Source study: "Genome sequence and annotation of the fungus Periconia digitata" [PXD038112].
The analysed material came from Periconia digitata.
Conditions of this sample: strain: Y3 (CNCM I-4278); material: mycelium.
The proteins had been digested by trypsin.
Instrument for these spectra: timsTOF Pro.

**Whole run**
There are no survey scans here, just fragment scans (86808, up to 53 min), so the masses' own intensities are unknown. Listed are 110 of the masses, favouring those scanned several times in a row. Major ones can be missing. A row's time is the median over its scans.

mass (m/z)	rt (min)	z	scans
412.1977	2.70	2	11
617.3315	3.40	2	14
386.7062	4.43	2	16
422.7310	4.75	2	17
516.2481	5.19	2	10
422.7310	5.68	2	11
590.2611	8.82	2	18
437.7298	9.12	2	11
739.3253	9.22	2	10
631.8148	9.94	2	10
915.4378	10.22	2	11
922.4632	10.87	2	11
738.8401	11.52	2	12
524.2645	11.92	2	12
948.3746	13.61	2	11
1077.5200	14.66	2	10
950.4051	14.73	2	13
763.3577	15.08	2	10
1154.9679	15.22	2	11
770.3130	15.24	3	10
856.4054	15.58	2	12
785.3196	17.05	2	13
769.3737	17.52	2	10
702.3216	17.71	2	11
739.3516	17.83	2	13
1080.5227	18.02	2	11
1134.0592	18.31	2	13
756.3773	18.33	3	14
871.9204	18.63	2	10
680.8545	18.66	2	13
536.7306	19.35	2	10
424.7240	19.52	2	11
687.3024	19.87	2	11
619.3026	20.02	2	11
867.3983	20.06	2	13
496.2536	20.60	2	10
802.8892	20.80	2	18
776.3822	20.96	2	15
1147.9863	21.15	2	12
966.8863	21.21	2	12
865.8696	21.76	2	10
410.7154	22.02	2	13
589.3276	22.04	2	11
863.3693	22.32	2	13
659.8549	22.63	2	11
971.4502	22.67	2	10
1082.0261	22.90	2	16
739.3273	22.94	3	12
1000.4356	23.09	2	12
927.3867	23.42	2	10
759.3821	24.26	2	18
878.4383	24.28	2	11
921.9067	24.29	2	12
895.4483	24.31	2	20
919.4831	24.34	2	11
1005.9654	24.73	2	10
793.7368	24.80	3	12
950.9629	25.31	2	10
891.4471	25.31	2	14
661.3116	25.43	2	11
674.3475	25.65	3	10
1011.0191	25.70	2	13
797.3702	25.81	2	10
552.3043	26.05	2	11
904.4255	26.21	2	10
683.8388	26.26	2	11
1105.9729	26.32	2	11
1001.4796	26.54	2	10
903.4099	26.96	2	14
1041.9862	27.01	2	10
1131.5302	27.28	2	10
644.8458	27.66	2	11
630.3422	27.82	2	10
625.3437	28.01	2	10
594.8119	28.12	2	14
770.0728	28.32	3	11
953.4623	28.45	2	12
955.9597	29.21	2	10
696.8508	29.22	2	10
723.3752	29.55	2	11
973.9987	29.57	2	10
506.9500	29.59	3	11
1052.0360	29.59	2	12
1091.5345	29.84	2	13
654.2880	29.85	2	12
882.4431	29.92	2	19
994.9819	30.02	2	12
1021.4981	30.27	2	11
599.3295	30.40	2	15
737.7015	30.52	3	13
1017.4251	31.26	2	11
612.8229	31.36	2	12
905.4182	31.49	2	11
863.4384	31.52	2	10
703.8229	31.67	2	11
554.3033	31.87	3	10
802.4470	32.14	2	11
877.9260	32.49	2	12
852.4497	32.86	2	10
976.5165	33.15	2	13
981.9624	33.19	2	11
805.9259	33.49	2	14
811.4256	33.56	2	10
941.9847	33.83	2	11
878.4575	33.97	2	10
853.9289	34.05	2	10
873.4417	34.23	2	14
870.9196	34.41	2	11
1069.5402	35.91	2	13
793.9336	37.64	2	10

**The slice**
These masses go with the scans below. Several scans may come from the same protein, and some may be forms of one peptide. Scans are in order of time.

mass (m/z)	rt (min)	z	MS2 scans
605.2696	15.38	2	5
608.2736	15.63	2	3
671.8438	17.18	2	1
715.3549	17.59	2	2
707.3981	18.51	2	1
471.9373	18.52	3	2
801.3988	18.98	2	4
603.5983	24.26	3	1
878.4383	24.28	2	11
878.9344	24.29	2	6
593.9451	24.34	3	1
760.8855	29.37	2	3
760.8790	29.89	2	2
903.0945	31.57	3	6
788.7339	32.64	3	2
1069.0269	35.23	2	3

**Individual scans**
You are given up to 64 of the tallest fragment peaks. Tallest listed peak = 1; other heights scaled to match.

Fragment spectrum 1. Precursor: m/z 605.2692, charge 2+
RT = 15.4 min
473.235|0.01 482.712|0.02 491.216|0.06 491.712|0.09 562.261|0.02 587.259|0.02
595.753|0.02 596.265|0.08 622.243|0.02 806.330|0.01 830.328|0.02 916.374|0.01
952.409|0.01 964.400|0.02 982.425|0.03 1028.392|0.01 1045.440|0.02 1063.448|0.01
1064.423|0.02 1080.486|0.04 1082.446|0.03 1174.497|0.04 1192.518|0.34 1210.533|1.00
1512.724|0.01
Candidate peptides: {"EVPAVVAESQK plus an iron(III) ion in place of three protons (+52.911 Da), site not determined": "low, 40%"}
Peak identities: y9^2+ (491.22); precursor-18^2+ (596.27); b8-18 (830.33); y9-17 (964.40); b10 (1063.45); y10 (1080.49)

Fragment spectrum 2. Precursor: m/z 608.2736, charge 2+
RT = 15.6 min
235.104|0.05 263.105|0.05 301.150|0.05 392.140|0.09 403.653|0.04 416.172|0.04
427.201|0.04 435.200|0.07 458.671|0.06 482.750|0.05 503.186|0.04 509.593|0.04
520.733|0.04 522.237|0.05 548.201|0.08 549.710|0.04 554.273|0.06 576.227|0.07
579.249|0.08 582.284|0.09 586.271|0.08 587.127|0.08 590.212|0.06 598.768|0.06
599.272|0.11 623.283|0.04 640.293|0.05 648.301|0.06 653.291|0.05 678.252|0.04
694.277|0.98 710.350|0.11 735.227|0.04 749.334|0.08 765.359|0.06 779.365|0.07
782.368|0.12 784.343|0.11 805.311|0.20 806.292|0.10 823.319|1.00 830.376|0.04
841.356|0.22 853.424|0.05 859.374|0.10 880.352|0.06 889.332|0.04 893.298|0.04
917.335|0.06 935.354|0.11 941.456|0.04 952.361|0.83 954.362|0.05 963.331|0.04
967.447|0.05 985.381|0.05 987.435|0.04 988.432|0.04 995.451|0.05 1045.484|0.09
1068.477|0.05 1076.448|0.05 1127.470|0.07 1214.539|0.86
Candidate peptides: {"EAGVGPEAAANTE": "medium, 80%"}
Peak identities: precursor-18^2+ (599.27); b7 (640.29); b9 (782.37); y8-18 (784.34); y9 (859.37); b11 (967.45)

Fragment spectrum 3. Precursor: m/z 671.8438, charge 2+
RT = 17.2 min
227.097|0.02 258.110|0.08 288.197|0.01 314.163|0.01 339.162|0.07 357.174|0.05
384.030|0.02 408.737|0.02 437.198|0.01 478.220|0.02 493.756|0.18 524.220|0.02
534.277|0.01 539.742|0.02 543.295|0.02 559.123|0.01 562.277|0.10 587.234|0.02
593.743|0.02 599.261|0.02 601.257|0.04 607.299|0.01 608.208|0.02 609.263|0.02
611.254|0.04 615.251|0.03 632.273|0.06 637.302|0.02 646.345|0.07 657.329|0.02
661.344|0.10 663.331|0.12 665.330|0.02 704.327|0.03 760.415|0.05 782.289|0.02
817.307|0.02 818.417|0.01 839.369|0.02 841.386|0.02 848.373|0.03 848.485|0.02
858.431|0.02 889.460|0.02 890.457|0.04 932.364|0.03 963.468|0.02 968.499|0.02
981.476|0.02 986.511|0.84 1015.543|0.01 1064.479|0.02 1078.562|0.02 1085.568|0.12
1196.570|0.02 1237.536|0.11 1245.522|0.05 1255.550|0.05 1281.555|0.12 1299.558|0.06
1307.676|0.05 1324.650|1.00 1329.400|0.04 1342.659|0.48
Candidate peptides: {"QEVPEVVAESQK": "high, 99%"}
Peak identities: b2 (258.11); b3-18 (339.16); b3 (357.17); b4-17 (437.20); y9^2+ (493.76); y10-18^2+ (534.28); y10^2+ (543.30); y5 (562.28); y6 (661.34); precursor-17^2+ (663.33); y7 (760.42); y8 (889.46); b9-18 (963.47); y9-18 (968.50); b9 (981.48); y9 (986.51); y10 (1085.57); b11 (1196.57)

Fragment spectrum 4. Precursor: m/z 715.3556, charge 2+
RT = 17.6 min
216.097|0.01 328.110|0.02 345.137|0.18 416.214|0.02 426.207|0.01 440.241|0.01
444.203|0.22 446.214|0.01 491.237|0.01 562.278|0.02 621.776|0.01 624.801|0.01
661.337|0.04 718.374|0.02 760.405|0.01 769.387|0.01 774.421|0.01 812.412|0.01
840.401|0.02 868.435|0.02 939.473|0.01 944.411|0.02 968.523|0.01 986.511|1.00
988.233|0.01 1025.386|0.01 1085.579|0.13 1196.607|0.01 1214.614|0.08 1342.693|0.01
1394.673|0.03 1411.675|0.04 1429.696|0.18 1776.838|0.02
Relative to scan 3, the neutral mass is about 87.02 Da heavier. The peaks in common include that scan's y5, y6, y7, y9 and y10. Shifted by that mass: that scan's b2 to 345.14 (b3 here), b3 to 444.20 (b4 here).
Candidate peptides: {"SQEVPEVVAESQK": "high, 99%"}
Peak identities: b2 (216.10); b3-17 (328.11); b3 (345.14); a4 (416.21); b4 (444.20); y4 (491.24); y5 (562.28); y6 (661.34); y7 (760.41); b8 (868.44); b9 (939.47); y9 (986.51); y10 (1085.58); y11-18 (1196.61); y11 (1214.61); y12 (1342.69)

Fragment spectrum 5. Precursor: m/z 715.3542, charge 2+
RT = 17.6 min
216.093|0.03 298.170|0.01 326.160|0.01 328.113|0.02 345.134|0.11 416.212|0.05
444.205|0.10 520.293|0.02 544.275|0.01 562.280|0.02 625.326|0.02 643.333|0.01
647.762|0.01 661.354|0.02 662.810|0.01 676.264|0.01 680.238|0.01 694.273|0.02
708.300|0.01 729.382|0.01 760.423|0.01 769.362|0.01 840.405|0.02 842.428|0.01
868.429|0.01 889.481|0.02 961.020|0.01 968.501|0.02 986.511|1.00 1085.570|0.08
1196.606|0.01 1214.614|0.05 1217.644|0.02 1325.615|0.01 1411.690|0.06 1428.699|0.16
The same precursor as scan 4 and at about the same time. Shared peaks include scan 4's b3, b4, b8, y5, y7, y9, y10 and y11.
Candidate peptides: {"SQEVPEVVAESQK": "high, 99%"}
Peak identities: b2 (216.09); b3-17 (328.11); b3 (345.13); a4 (416.21); b4 (444.21); y5-18 (544.28); y5 (562.28); y6-18 (643.33); y6 (661.35); y7 (760.42); b7 (769.36); b8 (868.43); y9-18 (968.50); y9 (986.51); y10 (1085.57); y11-18 (1196.61); y11 (1214.61)

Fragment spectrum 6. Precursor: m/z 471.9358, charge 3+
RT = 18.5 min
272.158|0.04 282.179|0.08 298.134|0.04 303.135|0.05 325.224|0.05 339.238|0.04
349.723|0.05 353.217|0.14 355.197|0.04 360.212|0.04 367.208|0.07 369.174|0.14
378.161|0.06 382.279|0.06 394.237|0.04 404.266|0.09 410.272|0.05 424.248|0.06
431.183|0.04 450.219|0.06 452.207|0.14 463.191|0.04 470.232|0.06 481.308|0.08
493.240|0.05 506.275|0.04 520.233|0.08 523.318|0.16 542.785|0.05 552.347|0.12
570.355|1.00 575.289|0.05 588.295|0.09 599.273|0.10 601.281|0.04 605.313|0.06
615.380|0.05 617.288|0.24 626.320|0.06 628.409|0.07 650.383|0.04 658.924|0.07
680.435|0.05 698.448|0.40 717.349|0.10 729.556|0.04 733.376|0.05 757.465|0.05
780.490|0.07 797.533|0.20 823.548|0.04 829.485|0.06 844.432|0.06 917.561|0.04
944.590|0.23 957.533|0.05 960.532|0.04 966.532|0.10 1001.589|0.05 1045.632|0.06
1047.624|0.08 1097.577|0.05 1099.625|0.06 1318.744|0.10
Candidate peptides: {"PAAETFVKPAIAAK": "fairly high, 90%"}
Peak identities: y3-17 (272.16); PAI internal (282.18); y7^2+ (349.72); PAIA internal (353.22); b4 (369.17); ETF internal (378.16); KPAI internal (410.27); b5-18 (452.21); y10^2+ (523.32); y6 (570.36); b6-18 (599.27); b6 (617.29); y7 (698.45); y8-17 (780.49); y8 (797.53); y9 (944.59); y10 (1045.63)

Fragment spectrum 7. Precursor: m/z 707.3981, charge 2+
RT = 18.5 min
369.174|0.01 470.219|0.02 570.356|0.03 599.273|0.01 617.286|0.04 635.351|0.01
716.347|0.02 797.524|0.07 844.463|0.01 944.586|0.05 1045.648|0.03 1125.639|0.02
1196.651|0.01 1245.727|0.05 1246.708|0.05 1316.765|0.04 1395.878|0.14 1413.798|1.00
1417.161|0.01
The same neutral mass as scan 6, at another charge and at about the same time. Recurring here: that scan's b4, b6, y6, y8, y9 and y10.
Candidate peptides: {"PAAETFVKPAIAAK": "high, 99%"}
Peak identities: b4 (369.17); b5 (470.22); y6 (570.36); b6-18 (599.27); b6 (617.29); y8 (797.52); b8 (844.46); y9 (944.59); y10 (1045.65); b11 (1125.64); b12 (1196.65); y12 (1245.73); y13 (1316.77); precursor (1413.80)

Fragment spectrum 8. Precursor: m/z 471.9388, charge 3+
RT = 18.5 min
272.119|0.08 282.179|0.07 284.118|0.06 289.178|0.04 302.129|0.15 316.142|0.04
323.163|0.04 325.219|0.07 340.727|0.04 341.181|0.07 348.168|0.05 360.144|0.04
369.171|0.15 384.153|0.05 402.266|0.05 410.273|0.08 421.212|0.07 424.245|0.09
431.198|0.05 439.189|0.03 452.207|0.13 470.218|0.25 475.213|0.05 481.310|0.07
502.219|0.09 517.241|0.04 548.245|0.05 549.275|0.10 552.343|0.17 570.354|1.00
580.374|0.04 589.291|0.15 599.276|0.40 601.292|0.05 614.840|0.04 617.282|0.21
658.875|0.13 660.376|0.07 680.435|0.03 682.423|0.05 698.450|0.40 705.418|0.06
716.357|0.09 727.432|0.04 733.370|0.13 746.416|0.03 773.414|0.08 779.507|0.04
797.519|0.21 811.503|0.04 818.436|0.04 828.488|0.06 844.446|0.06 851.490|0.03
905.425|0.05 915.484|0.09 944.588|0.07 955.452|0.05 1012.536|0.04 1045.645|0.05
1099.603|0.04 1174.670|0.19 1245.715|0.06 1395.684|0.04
The same precursor as scan 6 and at about the same time. Shared peaks include that scan's b4, b6, y6, y7, y8, y9 and y10.
Candidate peptides: {"PAAETFVKPAIAAK": "high, 99%"}
Peak identities: AAE internal (272.12); PAI internal (282.18); AET internal (302.13); VKP internal (325.22); a4 (341.18); b4 (369.17); y4 (402.27); KPAI internal (410.27); b5-18 (452.21); b5 (470.22); y6 (570.35); a6 (589.29); b6-18 (599.28); y12-17^2+ (614.84); b6 (617.28); y13^2+ (658.88); y7 (698.45); b7 (716.36); y8 (797.52); b8 (844.45); y9 (944.59); b10 (1012.54); y10 (1045.65); y11 (1174.67); y12 (1245.72)

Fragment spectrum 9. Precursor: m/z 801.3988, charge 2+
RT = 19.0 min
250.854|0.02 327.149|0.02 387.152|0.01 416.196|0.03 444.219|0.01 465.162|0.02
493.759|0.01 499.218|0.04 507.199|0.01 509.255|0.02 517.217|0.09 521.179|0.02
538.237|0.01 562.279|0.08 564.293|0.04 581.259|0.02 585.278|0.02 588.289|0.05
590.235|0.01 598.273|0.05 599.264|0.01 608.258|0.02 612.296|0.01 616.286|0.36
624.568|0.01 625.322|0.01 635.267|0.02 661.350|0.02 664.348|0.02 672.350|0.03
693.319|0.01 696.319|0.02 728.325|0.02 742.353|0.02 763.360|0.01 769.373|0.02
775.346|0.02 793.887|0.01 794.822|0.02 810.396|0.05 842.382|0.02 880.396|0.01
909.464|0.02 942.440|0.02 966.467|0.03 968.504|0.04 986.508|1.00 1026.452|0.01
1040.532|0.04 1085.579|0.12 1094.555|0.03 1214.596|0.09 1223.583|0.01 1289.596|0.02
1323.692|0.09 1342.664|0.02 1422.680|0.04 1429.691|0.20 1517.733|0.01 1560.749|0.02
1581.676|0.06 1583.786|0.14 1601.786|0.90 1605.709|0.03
Relative to scan 4, this peptide measures about 172.09 Da heavier. Shared peaks include scan 4's y5, y6, y9, y10, y11 and y12. Moved by the same mass: that scan's b3 to 517.22 (b5 here), b4 to 616.29 (b6 here), b8 to 1040.53 (b10 here).
Candidate peptides: {"TASQEVPEVVAESQK": "high, 99%"}
Peak identities: y9^2+ (493.76); b5-18 (499.22); b5 (517.22); y5 (562.28); b6-18 (598.27); b6-17 (599.26); b6 (616.29); y6 (661.35); b7-17 (696.32); y14-17^2+ (742.35); b8 (842.38); y9-18 (968.50); y9 (986.51); b10 (1040.53); y10 (1085.58); b11-17 (1094.56); y11 (1214.60); b12-17 (1223.58); y12 (1342.66); y13 (1429.69); precursor (1601.79)

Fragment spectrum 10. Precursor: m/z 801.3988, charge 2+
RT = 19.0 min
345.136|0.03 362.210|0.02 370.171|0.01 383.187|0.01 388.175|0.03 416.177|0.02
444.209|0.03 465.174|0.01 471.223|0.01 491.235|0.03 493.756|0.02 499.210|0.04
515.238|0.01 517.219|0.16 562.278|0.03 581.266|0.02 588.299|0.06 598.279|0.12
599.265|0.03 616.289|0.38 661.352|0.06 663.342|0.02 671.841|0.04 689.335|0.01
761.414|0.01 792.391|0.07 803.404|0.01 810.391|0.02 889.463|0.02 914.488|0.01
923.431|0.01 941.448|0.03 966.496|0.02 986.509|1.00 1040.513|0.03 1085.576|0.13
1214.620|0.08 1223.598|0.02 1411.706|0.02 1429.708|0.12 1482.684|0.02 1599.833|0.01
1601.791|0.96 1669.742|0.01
Same precursor as scan 9 and at about the same time. Shared peaks include scan 9's b10, y5, y6, y9, y9^2+, y10, y11 and y13.
Candidate peptides: {"TASQEVPEVVAESQK": "high, 99%"}
Peak identities: SQE internal (345.14); b4-18 (370.17); b4 (388.18); ASQE internal (416.18); SQEV internal (444.21); y4 (491.24); y9^2+ (493.76); b5-18 (499.21); b5 (517.22); y5 (562.28); b6-18 (598.28); b6-17 (599.27); b6 (616.29); y6 (661.35); y12^2+ (671.84); precursor-18^2+ (792.39); y8 (889.46); b9-18 (923.43); b9 (941.45); y9 (986.51); b10 (1040.51); y10 (1085.58); y11 (1214.62); y13-18 (1411.71); y13 (1429.71); precursor (1601.79)

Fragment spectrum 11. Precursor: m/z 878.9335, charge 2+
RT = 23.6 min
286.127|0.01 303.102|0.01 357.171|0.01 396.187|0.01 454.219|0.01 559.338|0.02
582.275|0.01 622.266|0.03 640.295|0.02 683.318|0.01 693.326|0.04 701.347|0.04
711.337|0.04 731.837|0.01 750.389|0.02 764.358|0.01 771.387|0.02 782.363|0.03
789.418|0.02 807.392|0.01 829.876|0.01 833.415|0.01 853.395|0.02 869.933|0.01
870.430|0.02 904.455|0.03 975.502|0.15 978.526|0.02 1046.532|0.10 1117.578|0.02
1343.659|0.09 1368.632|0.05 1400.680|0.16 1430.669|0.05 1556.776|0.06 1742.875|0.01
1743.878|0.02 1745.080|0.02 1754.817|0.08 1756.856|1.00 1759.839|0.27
Candidate peptides: {"EAGVGPEAAAN(+0.98)TEAVIEK": "high, 98%"}
Peak identities: b4 (357.17); b5-18 (396.19); y5 (559.34); b7 (640.30); b8-18 (693.33); b8 (711.34); y15^2+ (750.39); b9-18 (764.36); b9 (782.36); b10 (853.40); precursor-18^2+ (869.93); precursor-17^2+ (870.43); y8 (904.46); y9 (975.50); y10 (1046.53); y11 (1117.58); y13 (1343.66); b15 (1368.63); y14 (1400.68); y16 (1556.78); precursor (1756.86)

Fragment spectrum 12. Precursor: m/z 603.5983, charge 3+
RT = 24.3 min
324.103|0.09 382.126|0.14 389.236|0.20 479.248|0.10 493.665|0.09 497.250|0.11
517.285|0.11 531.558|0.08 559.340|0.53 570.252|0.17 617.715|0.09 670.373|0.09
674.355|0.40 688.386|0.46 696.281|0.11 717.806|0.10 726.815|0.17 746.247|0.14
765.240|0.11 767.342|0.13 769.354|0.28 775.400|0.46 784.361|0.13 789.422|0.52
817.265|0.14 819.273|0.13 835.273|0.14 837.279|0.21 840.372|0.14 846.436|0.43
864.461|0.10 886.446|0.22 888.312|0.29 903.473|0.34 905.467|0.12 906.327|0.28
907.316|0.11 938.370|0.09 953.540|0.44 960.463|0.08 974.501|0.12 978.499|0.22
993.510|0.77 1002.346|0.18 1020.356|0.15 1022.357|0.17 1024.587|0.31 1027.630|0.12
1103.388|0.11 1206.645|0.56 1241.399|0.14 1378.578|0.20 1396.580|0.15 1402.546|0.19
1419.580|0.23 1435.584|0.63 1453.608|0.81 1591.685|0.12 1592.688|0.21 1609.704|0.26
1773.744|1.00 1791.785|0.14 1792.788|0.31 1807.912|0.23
Candidate peptides: {"EAGVGPEAAANTEAVIEK with an iron(III) ion in place of three protons (+52.911 Da) (unlocalised)": "low, 40%"}
Peak identities: y3 (389.24); y9-17^2+ (479.25); y5 (559.34); y6-18 (670.37); y6 (688.39); y14-18^2+ (717.81); y14^2+ (726.82); y15-18^2+ (767.34); y7 (789.42); b9-18 (817.27); b9 (835.27); y17^2+ (840.37); y8-17 (886.45); b10-18 (888.31); y8 (903.47); b10 (906.33); y9 (974.50); b11-18 (1002.35); b11 (1020.36); b12-18 (1103.39); y13-17 (1378.58); b15-18 (1402.55); y14-17 (1435.58); y16-17 (1591.69); y16-17 M+1 (1592.69)

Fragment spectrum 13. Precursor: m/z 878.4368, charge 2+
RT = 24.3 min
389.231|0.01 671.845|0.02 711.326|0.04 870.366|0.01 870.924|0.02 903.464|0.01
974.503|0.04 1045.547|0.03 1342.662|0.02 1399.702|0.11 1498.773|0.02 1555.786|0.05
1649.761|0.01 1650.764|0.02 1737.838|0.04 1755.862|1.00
Relative to scan 11, this peptide measures about 0.99 Da lighter. Recurring here: scan 11's b8. Shifted by that mass: that scan's y8 to 903.46, y9 to 974.50, y10 to 1045.55, y13 to 1342.66, y14 to 1399.70.
Candidate peptides: {"EAGVGPEAAANTEAVIEK": "fairly high, 90%"}
Peak identities: y3 (389.23); y13^2+ (671.85); b8 (711.33); y8 (903.46); y9 (974.50); y10 (1045.55); y13 (1342.66); y14 (1399.70); y15 (1498.77); y16 (1555.79); precursor (1755.86)

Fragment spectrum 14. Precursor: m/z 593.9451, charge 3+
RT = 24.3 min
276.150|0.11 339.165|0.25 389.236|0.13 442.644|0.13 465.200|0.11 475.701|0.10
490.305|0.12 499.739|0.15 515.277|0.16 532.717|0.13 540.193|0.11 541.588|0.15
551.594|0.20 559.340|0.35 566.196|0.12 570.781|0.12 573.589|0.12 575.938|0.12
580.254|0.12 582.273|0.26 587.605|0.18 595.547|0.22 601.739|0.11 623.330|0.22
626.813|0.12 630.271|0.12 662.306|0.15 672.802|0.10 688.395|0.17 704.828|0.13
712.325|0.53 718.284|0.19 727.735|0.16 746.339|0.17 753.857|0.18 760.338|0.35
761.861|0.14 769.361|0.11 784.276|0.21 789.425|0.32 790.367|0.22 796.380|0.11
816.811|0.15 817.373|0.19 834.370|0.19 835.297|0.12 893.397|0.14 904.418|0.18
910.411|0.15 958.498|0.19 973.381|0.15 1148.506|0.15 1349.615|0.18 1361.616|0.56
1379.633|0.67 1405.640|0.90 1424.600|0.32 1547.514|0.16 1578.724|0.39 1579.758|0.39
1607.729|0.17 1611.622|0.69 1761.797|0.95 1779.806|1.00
Candidate peptides: no reliable match

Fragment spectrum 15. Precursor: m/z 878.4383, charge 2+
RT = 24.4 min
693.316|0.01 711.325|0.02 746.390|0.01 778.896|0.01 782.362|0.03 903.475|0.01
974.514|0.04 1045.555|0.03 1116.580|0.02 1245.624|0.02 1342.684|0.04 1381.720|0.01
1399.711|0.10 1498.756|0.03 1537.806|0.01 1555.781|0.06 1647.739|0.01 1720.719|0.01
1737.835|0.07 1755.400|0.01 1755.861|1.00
Same precursor as scan 13 and at about the same time. Recurring here: scan 13's b8, y8, y9, y10, y13, y14, y15 and y16.
Candidate peptides: {"EAGVGPEAAANTEAVIEK": "high, 99%"}
Peak identities: b8-18 (693.32); b8 (711.33); b9 (782.36); y8 (903.48); y9 (974.51); y10 (1045.56); y11 (1116.58); y12 (1245.62); y13 (1342.68); y14 (1399.71); y15 (1498.76); y16-18 (1537.81); y16 (1555.78); precursor (1755.86)

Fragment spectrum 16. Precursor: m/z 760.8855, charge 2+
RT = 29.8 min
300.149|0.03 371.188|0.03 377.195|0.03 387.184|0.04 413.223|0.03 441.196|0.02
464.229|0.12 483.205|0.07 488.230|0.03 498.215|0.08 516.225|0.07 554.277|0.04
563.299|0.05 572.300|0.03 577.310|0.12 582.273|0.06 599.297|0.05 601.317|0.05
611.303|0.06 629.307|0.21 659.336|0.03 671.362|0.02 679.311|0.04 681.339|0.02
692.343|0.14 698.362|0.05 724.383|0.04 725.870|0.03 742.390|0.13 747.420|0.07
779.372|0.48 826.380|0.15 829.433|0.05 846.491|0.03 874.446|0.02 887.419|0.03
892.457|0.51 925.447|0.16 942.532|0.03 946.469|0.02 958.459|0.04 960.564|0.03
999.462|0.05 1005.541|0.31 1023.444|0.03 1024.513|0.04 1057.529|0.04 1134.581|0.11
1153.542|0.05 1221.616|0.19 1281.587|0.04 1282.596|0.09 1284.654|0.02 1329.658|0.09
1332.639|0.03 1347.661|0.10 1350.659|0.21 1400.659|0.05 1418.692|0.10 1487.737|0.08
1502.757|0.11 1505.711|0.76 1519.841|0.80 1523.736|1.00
Candidate peptides: {"AVESELLSEVSETK": "high, 99%"}
Peak identities: b3 (300.15); y3 (377.20); b4 (387.18); y4 (464.23); a5 (488.23); b5-18 (498.22); b5 (516.23); y5 (563.30); a6 (601.32); y11^2+ (611.30); b6 (629.31); y6 (692.34); b7-18 (724.38); b7 (742.39); y7 (779.37); b8 (829.43); y8-18 (874.45); y8 (892.46); b9 (958.46); y9 (1005.54); b10 (1057.53); y10 (1134.58); y11 (1221.62); y12-18 (1332.64); y12 (1350.66)

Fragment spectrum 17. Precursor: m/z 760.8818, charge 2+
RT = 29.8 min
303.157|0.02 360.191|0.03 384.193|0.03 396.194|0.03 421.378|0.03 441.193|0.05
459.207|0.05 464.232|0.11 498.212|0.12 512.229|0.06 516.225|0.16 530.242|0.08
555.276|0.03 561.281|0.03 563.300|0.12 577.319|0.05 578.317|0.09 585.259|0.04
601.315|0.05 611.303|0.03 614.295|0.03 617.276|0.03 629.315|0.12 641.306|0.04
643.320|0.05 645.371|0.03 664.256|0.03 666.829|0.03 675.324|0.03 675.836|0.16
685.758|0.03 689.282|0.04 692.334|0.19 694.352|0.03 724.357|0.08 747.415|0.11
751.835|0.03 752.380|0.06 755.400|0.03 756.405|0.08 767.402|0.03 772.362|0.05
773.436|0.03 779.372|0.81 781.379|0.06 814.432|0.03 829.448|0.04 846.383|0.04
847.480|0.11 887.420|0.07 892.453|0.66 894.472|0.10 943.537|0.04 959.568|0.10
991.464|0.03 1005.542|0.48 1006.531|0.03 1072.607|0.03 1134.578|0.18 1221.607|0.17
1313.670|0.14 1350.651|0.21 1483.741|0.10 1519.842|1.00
The same precursor as scan 16 and at about the same time. The peaks in common include scan 16's y6, y7, y8, y9, y10, y11, y11^2+ and y12.
Candidate peptides: {"AVESELLSEVSETK": "high, 99%"}
Peak identities: ESEL internal (459.21); y4 (464.23); b5-18 (498.21); b5 (516.23); y5 (563.30); a6 (601.32); y11^2+ (611.30); b6 (629.32); y12-18^2+ (666.83); y6-17 (675.32); y12^2+ (675.84); y6 (692.33); precursor-17^2+ (752.38); y7 (779.37); y8 (892.45); y9 (1005.54); y10 (1134.58); y11 (1221.61); y12 (1350.65)

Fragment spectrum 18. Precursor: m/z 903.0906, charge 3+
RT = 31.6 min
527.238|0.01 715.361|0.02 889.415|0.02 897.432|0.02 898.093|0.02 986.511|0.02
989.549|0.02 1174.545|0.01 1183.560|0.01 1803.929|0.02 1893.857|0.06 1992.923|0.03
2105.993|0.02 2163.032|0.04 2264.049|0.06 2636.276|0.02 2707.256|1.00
Candidate peptides: {"AAEATTGLVAPATASQEVPEVVAESQK and an iron(III) ion in place of three protons (+52.911 Da), position not fixed by the fragments": "low, 40%"}
Peak identities: b6-18 (527.24); b8 (715.36); precursor-17^3+ (897.43); y9 (986.51); y23-17^2+ (1174.55); y18 (1893.86); y19 (1992.92); y20 (2105.99); y21 (2163.03); y22 (2264.05); y26 (2636.28)

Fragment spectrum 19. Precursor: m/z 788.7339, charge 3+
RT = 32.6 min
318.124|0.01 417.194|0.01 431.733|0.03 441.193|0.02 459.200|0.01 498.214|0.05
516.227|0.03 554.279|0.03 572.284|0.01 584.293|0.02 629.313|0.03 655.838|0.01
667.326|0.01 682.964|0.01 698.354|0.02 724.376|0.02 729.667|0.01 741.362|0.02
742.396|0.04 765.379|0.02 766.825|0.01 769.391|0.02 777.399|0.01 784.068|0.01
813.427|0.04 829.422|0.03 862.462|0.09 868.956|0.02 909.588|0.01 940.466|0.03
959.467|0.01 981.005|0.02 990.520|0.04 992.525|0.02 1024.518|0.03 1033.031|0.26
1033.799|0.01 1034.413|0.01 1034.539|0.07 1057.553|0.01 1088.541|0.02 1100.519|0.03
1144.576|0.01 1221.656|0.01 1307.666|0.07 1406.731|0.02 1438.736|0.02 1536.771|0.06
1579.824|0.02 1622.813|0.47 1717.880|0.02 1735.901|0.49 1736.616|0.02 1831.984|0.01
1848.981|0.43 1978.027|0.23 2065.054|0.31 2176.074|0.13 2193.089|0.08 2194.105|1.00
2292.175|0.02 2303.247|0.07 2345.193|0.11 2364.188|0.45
Compared with scan 16, this peptide measures about 843.42 Da heavier. The peaks in common include scan 16's b5, b6, b7, b8 and b10. Moved by the same mass: that scan's y4 to 1307.67 (y12 here), y5 to 1406.73 (y13 here), y7 to 1622.81 (y15 here), y8 to 1735.90 (y16 here), y9 to 1848.98 (y17 here).
Candidate peptides: {"AVESELLSEVSETKPAAETFVK": "high, 99%"}
Peak identities: VSET internal (417.19); y8^2+ (431.73); b5-18 (498.21); b5 (516.23); b6 (629.31); b7-18 (724.38); b7 (742.40); b8 (829.42); y8 (862.46); b9-18 (940.47); y18-17^2+ (981.01); y19-17^2+ (1024.52); y19^2+ (1033.03); b10 (1057.55); y20-18^2+ (1088.54); b11 (1144.58); y12 (1307.67); y13 (1406.73); y15 (1622.81); y16-18 (1717.88); y16 (1735.90); y17-17 (1831.98); y17 (1848.98); y18 (1978.03); y19 (2065.05); y20-18 (2176.07); y20 (2194.11)

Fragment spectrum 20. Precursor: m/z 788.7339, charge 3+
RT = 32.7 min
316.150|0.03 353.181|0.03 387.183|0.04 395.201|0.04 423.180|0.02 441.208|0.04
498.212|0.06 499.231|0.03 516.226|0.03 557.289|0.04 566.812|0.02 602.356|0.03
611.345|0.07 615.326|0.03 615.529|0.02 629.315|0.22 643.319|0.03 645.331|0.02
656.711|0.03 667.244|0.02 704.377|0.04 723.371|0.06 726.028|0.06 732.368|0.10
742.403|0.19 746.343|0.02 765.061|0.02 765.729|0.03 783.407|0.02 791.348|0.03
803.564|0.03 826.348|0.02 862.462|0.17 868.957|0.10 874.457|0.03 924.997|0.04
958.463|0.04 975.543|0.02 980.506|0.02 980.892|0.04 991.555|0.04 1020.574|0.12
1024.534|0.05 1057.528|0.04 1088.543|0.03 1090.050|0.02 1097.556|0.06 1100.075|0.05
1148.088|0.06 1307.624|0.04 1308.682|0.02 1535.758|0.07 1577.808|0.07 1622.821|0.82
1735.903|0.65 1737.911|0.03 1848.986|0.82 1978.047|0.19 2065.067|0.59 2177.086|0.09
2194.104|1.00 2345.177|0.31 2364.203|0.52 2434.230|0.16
The same precursor as scan 19 and at about the same time. The peaks in common include scan 19's b7, y8, y15, y16, y17, y18, y19 and y20.
Candidate peptides: {"AVESELLSEVSETKPAAETFVK": "fairly high, 90%"}
Peak identities: VES internal (316.15); b4 (387.18); b5-18 (498.21); b5 (516.23); b6 (629.32); y12-18^2+ (645.33); b7 (742.40); y21^3+ (765.06); y8 (862.46); y17^2+ (925.00); b9 (958.46); y18-18^2+ (980.51); y19-17^2+ (1024.53); b10 (1057.53); y20-18^2+ (1088.54); y20^2+ (1097.56); y15 (1622.82); y16 (1735.90); y17 (1848.99); y18 (1978.05); y19 (2065.07); y20-17 (2177.09); y20 (2194.10); precursor (2364.20)

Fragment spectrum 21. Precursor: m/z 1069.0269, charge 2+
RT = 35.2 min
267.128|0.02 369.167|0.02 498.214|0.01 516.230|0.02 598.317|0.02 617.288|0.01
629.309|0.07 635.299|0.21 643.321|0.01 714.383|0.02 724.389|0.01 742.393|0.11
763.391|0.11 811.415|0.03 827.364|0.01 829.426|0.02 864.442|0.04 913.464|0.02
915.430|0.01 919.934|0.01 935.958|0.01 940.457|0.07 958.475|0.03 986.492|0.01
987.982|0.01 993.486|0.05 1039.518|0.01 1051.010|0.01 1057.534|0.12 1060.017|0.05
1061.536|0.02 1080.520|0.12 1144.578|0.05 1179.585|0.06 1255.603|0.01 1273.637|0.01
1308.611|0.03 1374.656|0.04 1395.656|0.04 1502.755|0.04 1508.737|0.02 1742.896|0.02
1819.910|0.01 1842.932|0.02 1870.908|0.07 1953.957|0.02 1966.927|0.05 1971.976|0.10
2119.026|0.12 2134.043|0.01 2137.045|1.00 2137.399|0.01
Against scan 19, this peptide measures about 227.14 Da lighter. Shared peaks include scan 19's b5, b6, b7, b8, b10 and b11. Shifted by that mass: scan 19's y12 to 1080.52 (y10 here), y13 to 1179.59 (y11 here), y15 to 1395.66 (y13 here), y16 to 1508.74 (y14 here), y20 to 1966.93 (y18 here).
Candidate peptides: {"AVESELLSEVSETKPAAETF": "high, 99%"}
Peak identities: y2 (267.13); b5-18 (498.21); b5 (516.23); y6-18 (617.29); b6 (629.31); y6 (635.30); b7-18 (724.39); b7 (742.39); y7 (763.39); y15^2+ (811.42); b8 (829.43); y8 (864.44); b18^2+ (935.96); b9-18 (940.46); b9 (958.48); b19^2+ (986.49); y9 (993.49); b10-18 (1039.52); b10 (1057.53); precursor-18^2+ (1060.02); y10 (1080.52); b11 (1144.58); y11 (1179.59); b12-18 (1255.60); y12 (1308.61); b13 (1374.66); y13 (1395.66); b14 (1502.76); y14 (1508.74); y17-18 (1819.91); a18 (1842.93); b18 (1870.91); b19-18 (1953.96); y18 (1966.93); b19 (1971.98); precursor (2137.05)

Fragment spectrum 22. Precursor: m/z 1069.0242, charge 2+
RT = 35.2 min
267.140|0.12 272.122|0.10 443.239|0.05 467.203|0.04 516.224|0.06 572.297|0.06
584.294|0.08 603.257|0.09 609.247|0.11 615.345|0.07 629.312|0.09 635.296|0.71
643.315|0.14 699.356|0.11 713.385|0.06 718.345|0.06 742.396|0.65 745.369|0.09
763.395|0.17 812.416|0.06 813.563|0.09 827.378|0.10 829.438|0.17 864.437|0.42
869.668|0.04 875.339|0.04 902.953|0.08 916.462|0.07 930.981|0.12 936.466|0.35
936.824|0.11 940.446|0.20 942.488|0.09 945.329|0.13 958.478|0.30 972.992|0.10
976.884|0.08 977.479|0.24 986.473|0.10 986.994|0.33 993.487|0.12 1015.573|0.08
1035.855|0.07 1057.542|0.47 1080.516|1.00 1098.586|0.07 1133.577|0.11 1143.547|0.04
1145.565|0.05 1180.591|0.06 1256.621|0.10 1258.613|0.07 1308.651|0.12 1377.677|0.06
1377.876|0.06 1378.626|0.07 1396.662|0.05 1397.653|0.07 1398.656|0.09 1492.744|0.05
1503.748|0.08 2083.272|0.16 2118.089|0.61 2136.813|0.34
The same precursor as scan 21 and at about the same time. The peaks in common include scan 21's b9, b10, b19^2+, y6, y7, y8, y9 and y10.
Candidate peptides: {"AVESELLSEVSETKPAAETF": "high, 99%"}
Peak identities: AAE internal (272.12); b5 (516.22); b6 (629.31); y6 (635.30); b7 (742.40); y7 (763.40); b8 (829.44); y8 (864.44); b9-18 (940.45); b9 (958.48); b19-18^2+ (977.48); b19^2+ (986.47); y9 (993.49); b10 (1057.54); y10 (1080.52); y12 (1308.65); y13-18 (1377.68); y13-17 (1378.63)

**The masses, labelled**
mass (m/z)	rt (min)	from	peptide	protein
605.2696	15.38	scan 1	EVPAVVAESQK with an iron(III) ion in place of three protons (+52.911 Da); the site is not settled (only a guess)	AMP-activated protein kinase glycogen-binding domain-containing protein (A0A9W4USU9), if the peptide is right
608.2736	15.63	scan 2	EAGVGPEAAANTE (uncertain)	AMP-activated protein kinase glycogen-binding domain-containing protein (A0A9W4USU9), if the peptide is right
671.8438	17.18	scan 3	QEVPEVVAESQK	AMP-activated protein kinase glycogen-binding domain-containing protein (A0A9W4USU9)
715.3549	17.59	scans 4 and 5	SQEVPEVVAESQK	AMP-activated protein kinase glycogen-binding domain-containing protein (A0A9W4USU9)
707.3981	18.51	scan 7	PAAETFVKPAIAAK	AMP-activated protein kinase glycogen-binding domain-containing protein (A0A9W4USU9)
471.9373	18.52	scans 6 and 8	PAAETFVKPAIAAK	AMP-activated protein kinase glycogen-binding domain-containing protein (A0A9W4USU9)
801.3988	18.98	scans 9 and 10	TASQEVPEVVAESQK	AMP-activated protein kinase glycogen-binding domain-containing protein (A0A9W4USU9)
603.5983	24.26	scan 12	EAGVGPEAAANTEAVIEK with an iron(III) ion in place of three protons (+52.911 Da); the site is not settled (only a guess)	AMP-activated protein kinase glycogen-binding domain-containing protein (A0A9W4USU9), if the peptide is right
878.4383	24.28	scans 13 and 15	EAGVGPEAAANTEAVIEK	AMP-activated protein kinase glycogen-binding domain-containing protein (A0A9W4USU9)
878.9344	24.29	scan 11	EAGVGPEAAAN(+0.98)TEAVIEK	AMP-activated protein kinase glycogen-binding domain-containing protein (A0A9W4USU9)
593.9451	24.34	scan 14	unlabelled	-
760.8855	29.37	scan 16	AVESELLSEVSETK	AMP-activated protein kinase glycogen-binding domain-containing protein (A0A9W4USU9)
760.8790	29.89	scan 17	AVESELLSEVSETK	AMP-activated protein kinase glycogen-binding domain-containing protein (A0A9W4USU9)
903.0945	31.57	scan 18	AAEATTGLVAPATASQEVPEVVAESQK and an iron(III) ion in place of three protons (+52.911 Da), position not fixed by the fragments (only a guess)	AMP-activated protein kinase glycogen-binding domain-containing protein (A0A9W4USU9), if the peptide is right
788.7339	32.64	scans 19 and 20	AVESELLSEVSETKPAAETFVK	AMP-activated protein kinase glycogen-binding domain-containing protein (A0A9W4USU9)
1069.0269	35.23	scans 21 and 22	AVESELLSEVSETKPAAETF	AMP-activated protein kinase glycogen-binding domain-containing protein (A0A9W4USU9)

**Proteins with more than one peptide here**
- Scans 3, 4, 5, 6, 7, 8, 9, 10, 11, 13, 15, 16, 17, 19, 20, 21 and 22: 8 peptides of AMP-activated protein kinase glycogen-binding domain-containing protein (PDIGIT_LOCUS15635, A0A9W4USU9). These scans cover residues 609-641 and 643-670 of its 845 residues. Scans 1, 2, 12 and 18 may belong here too.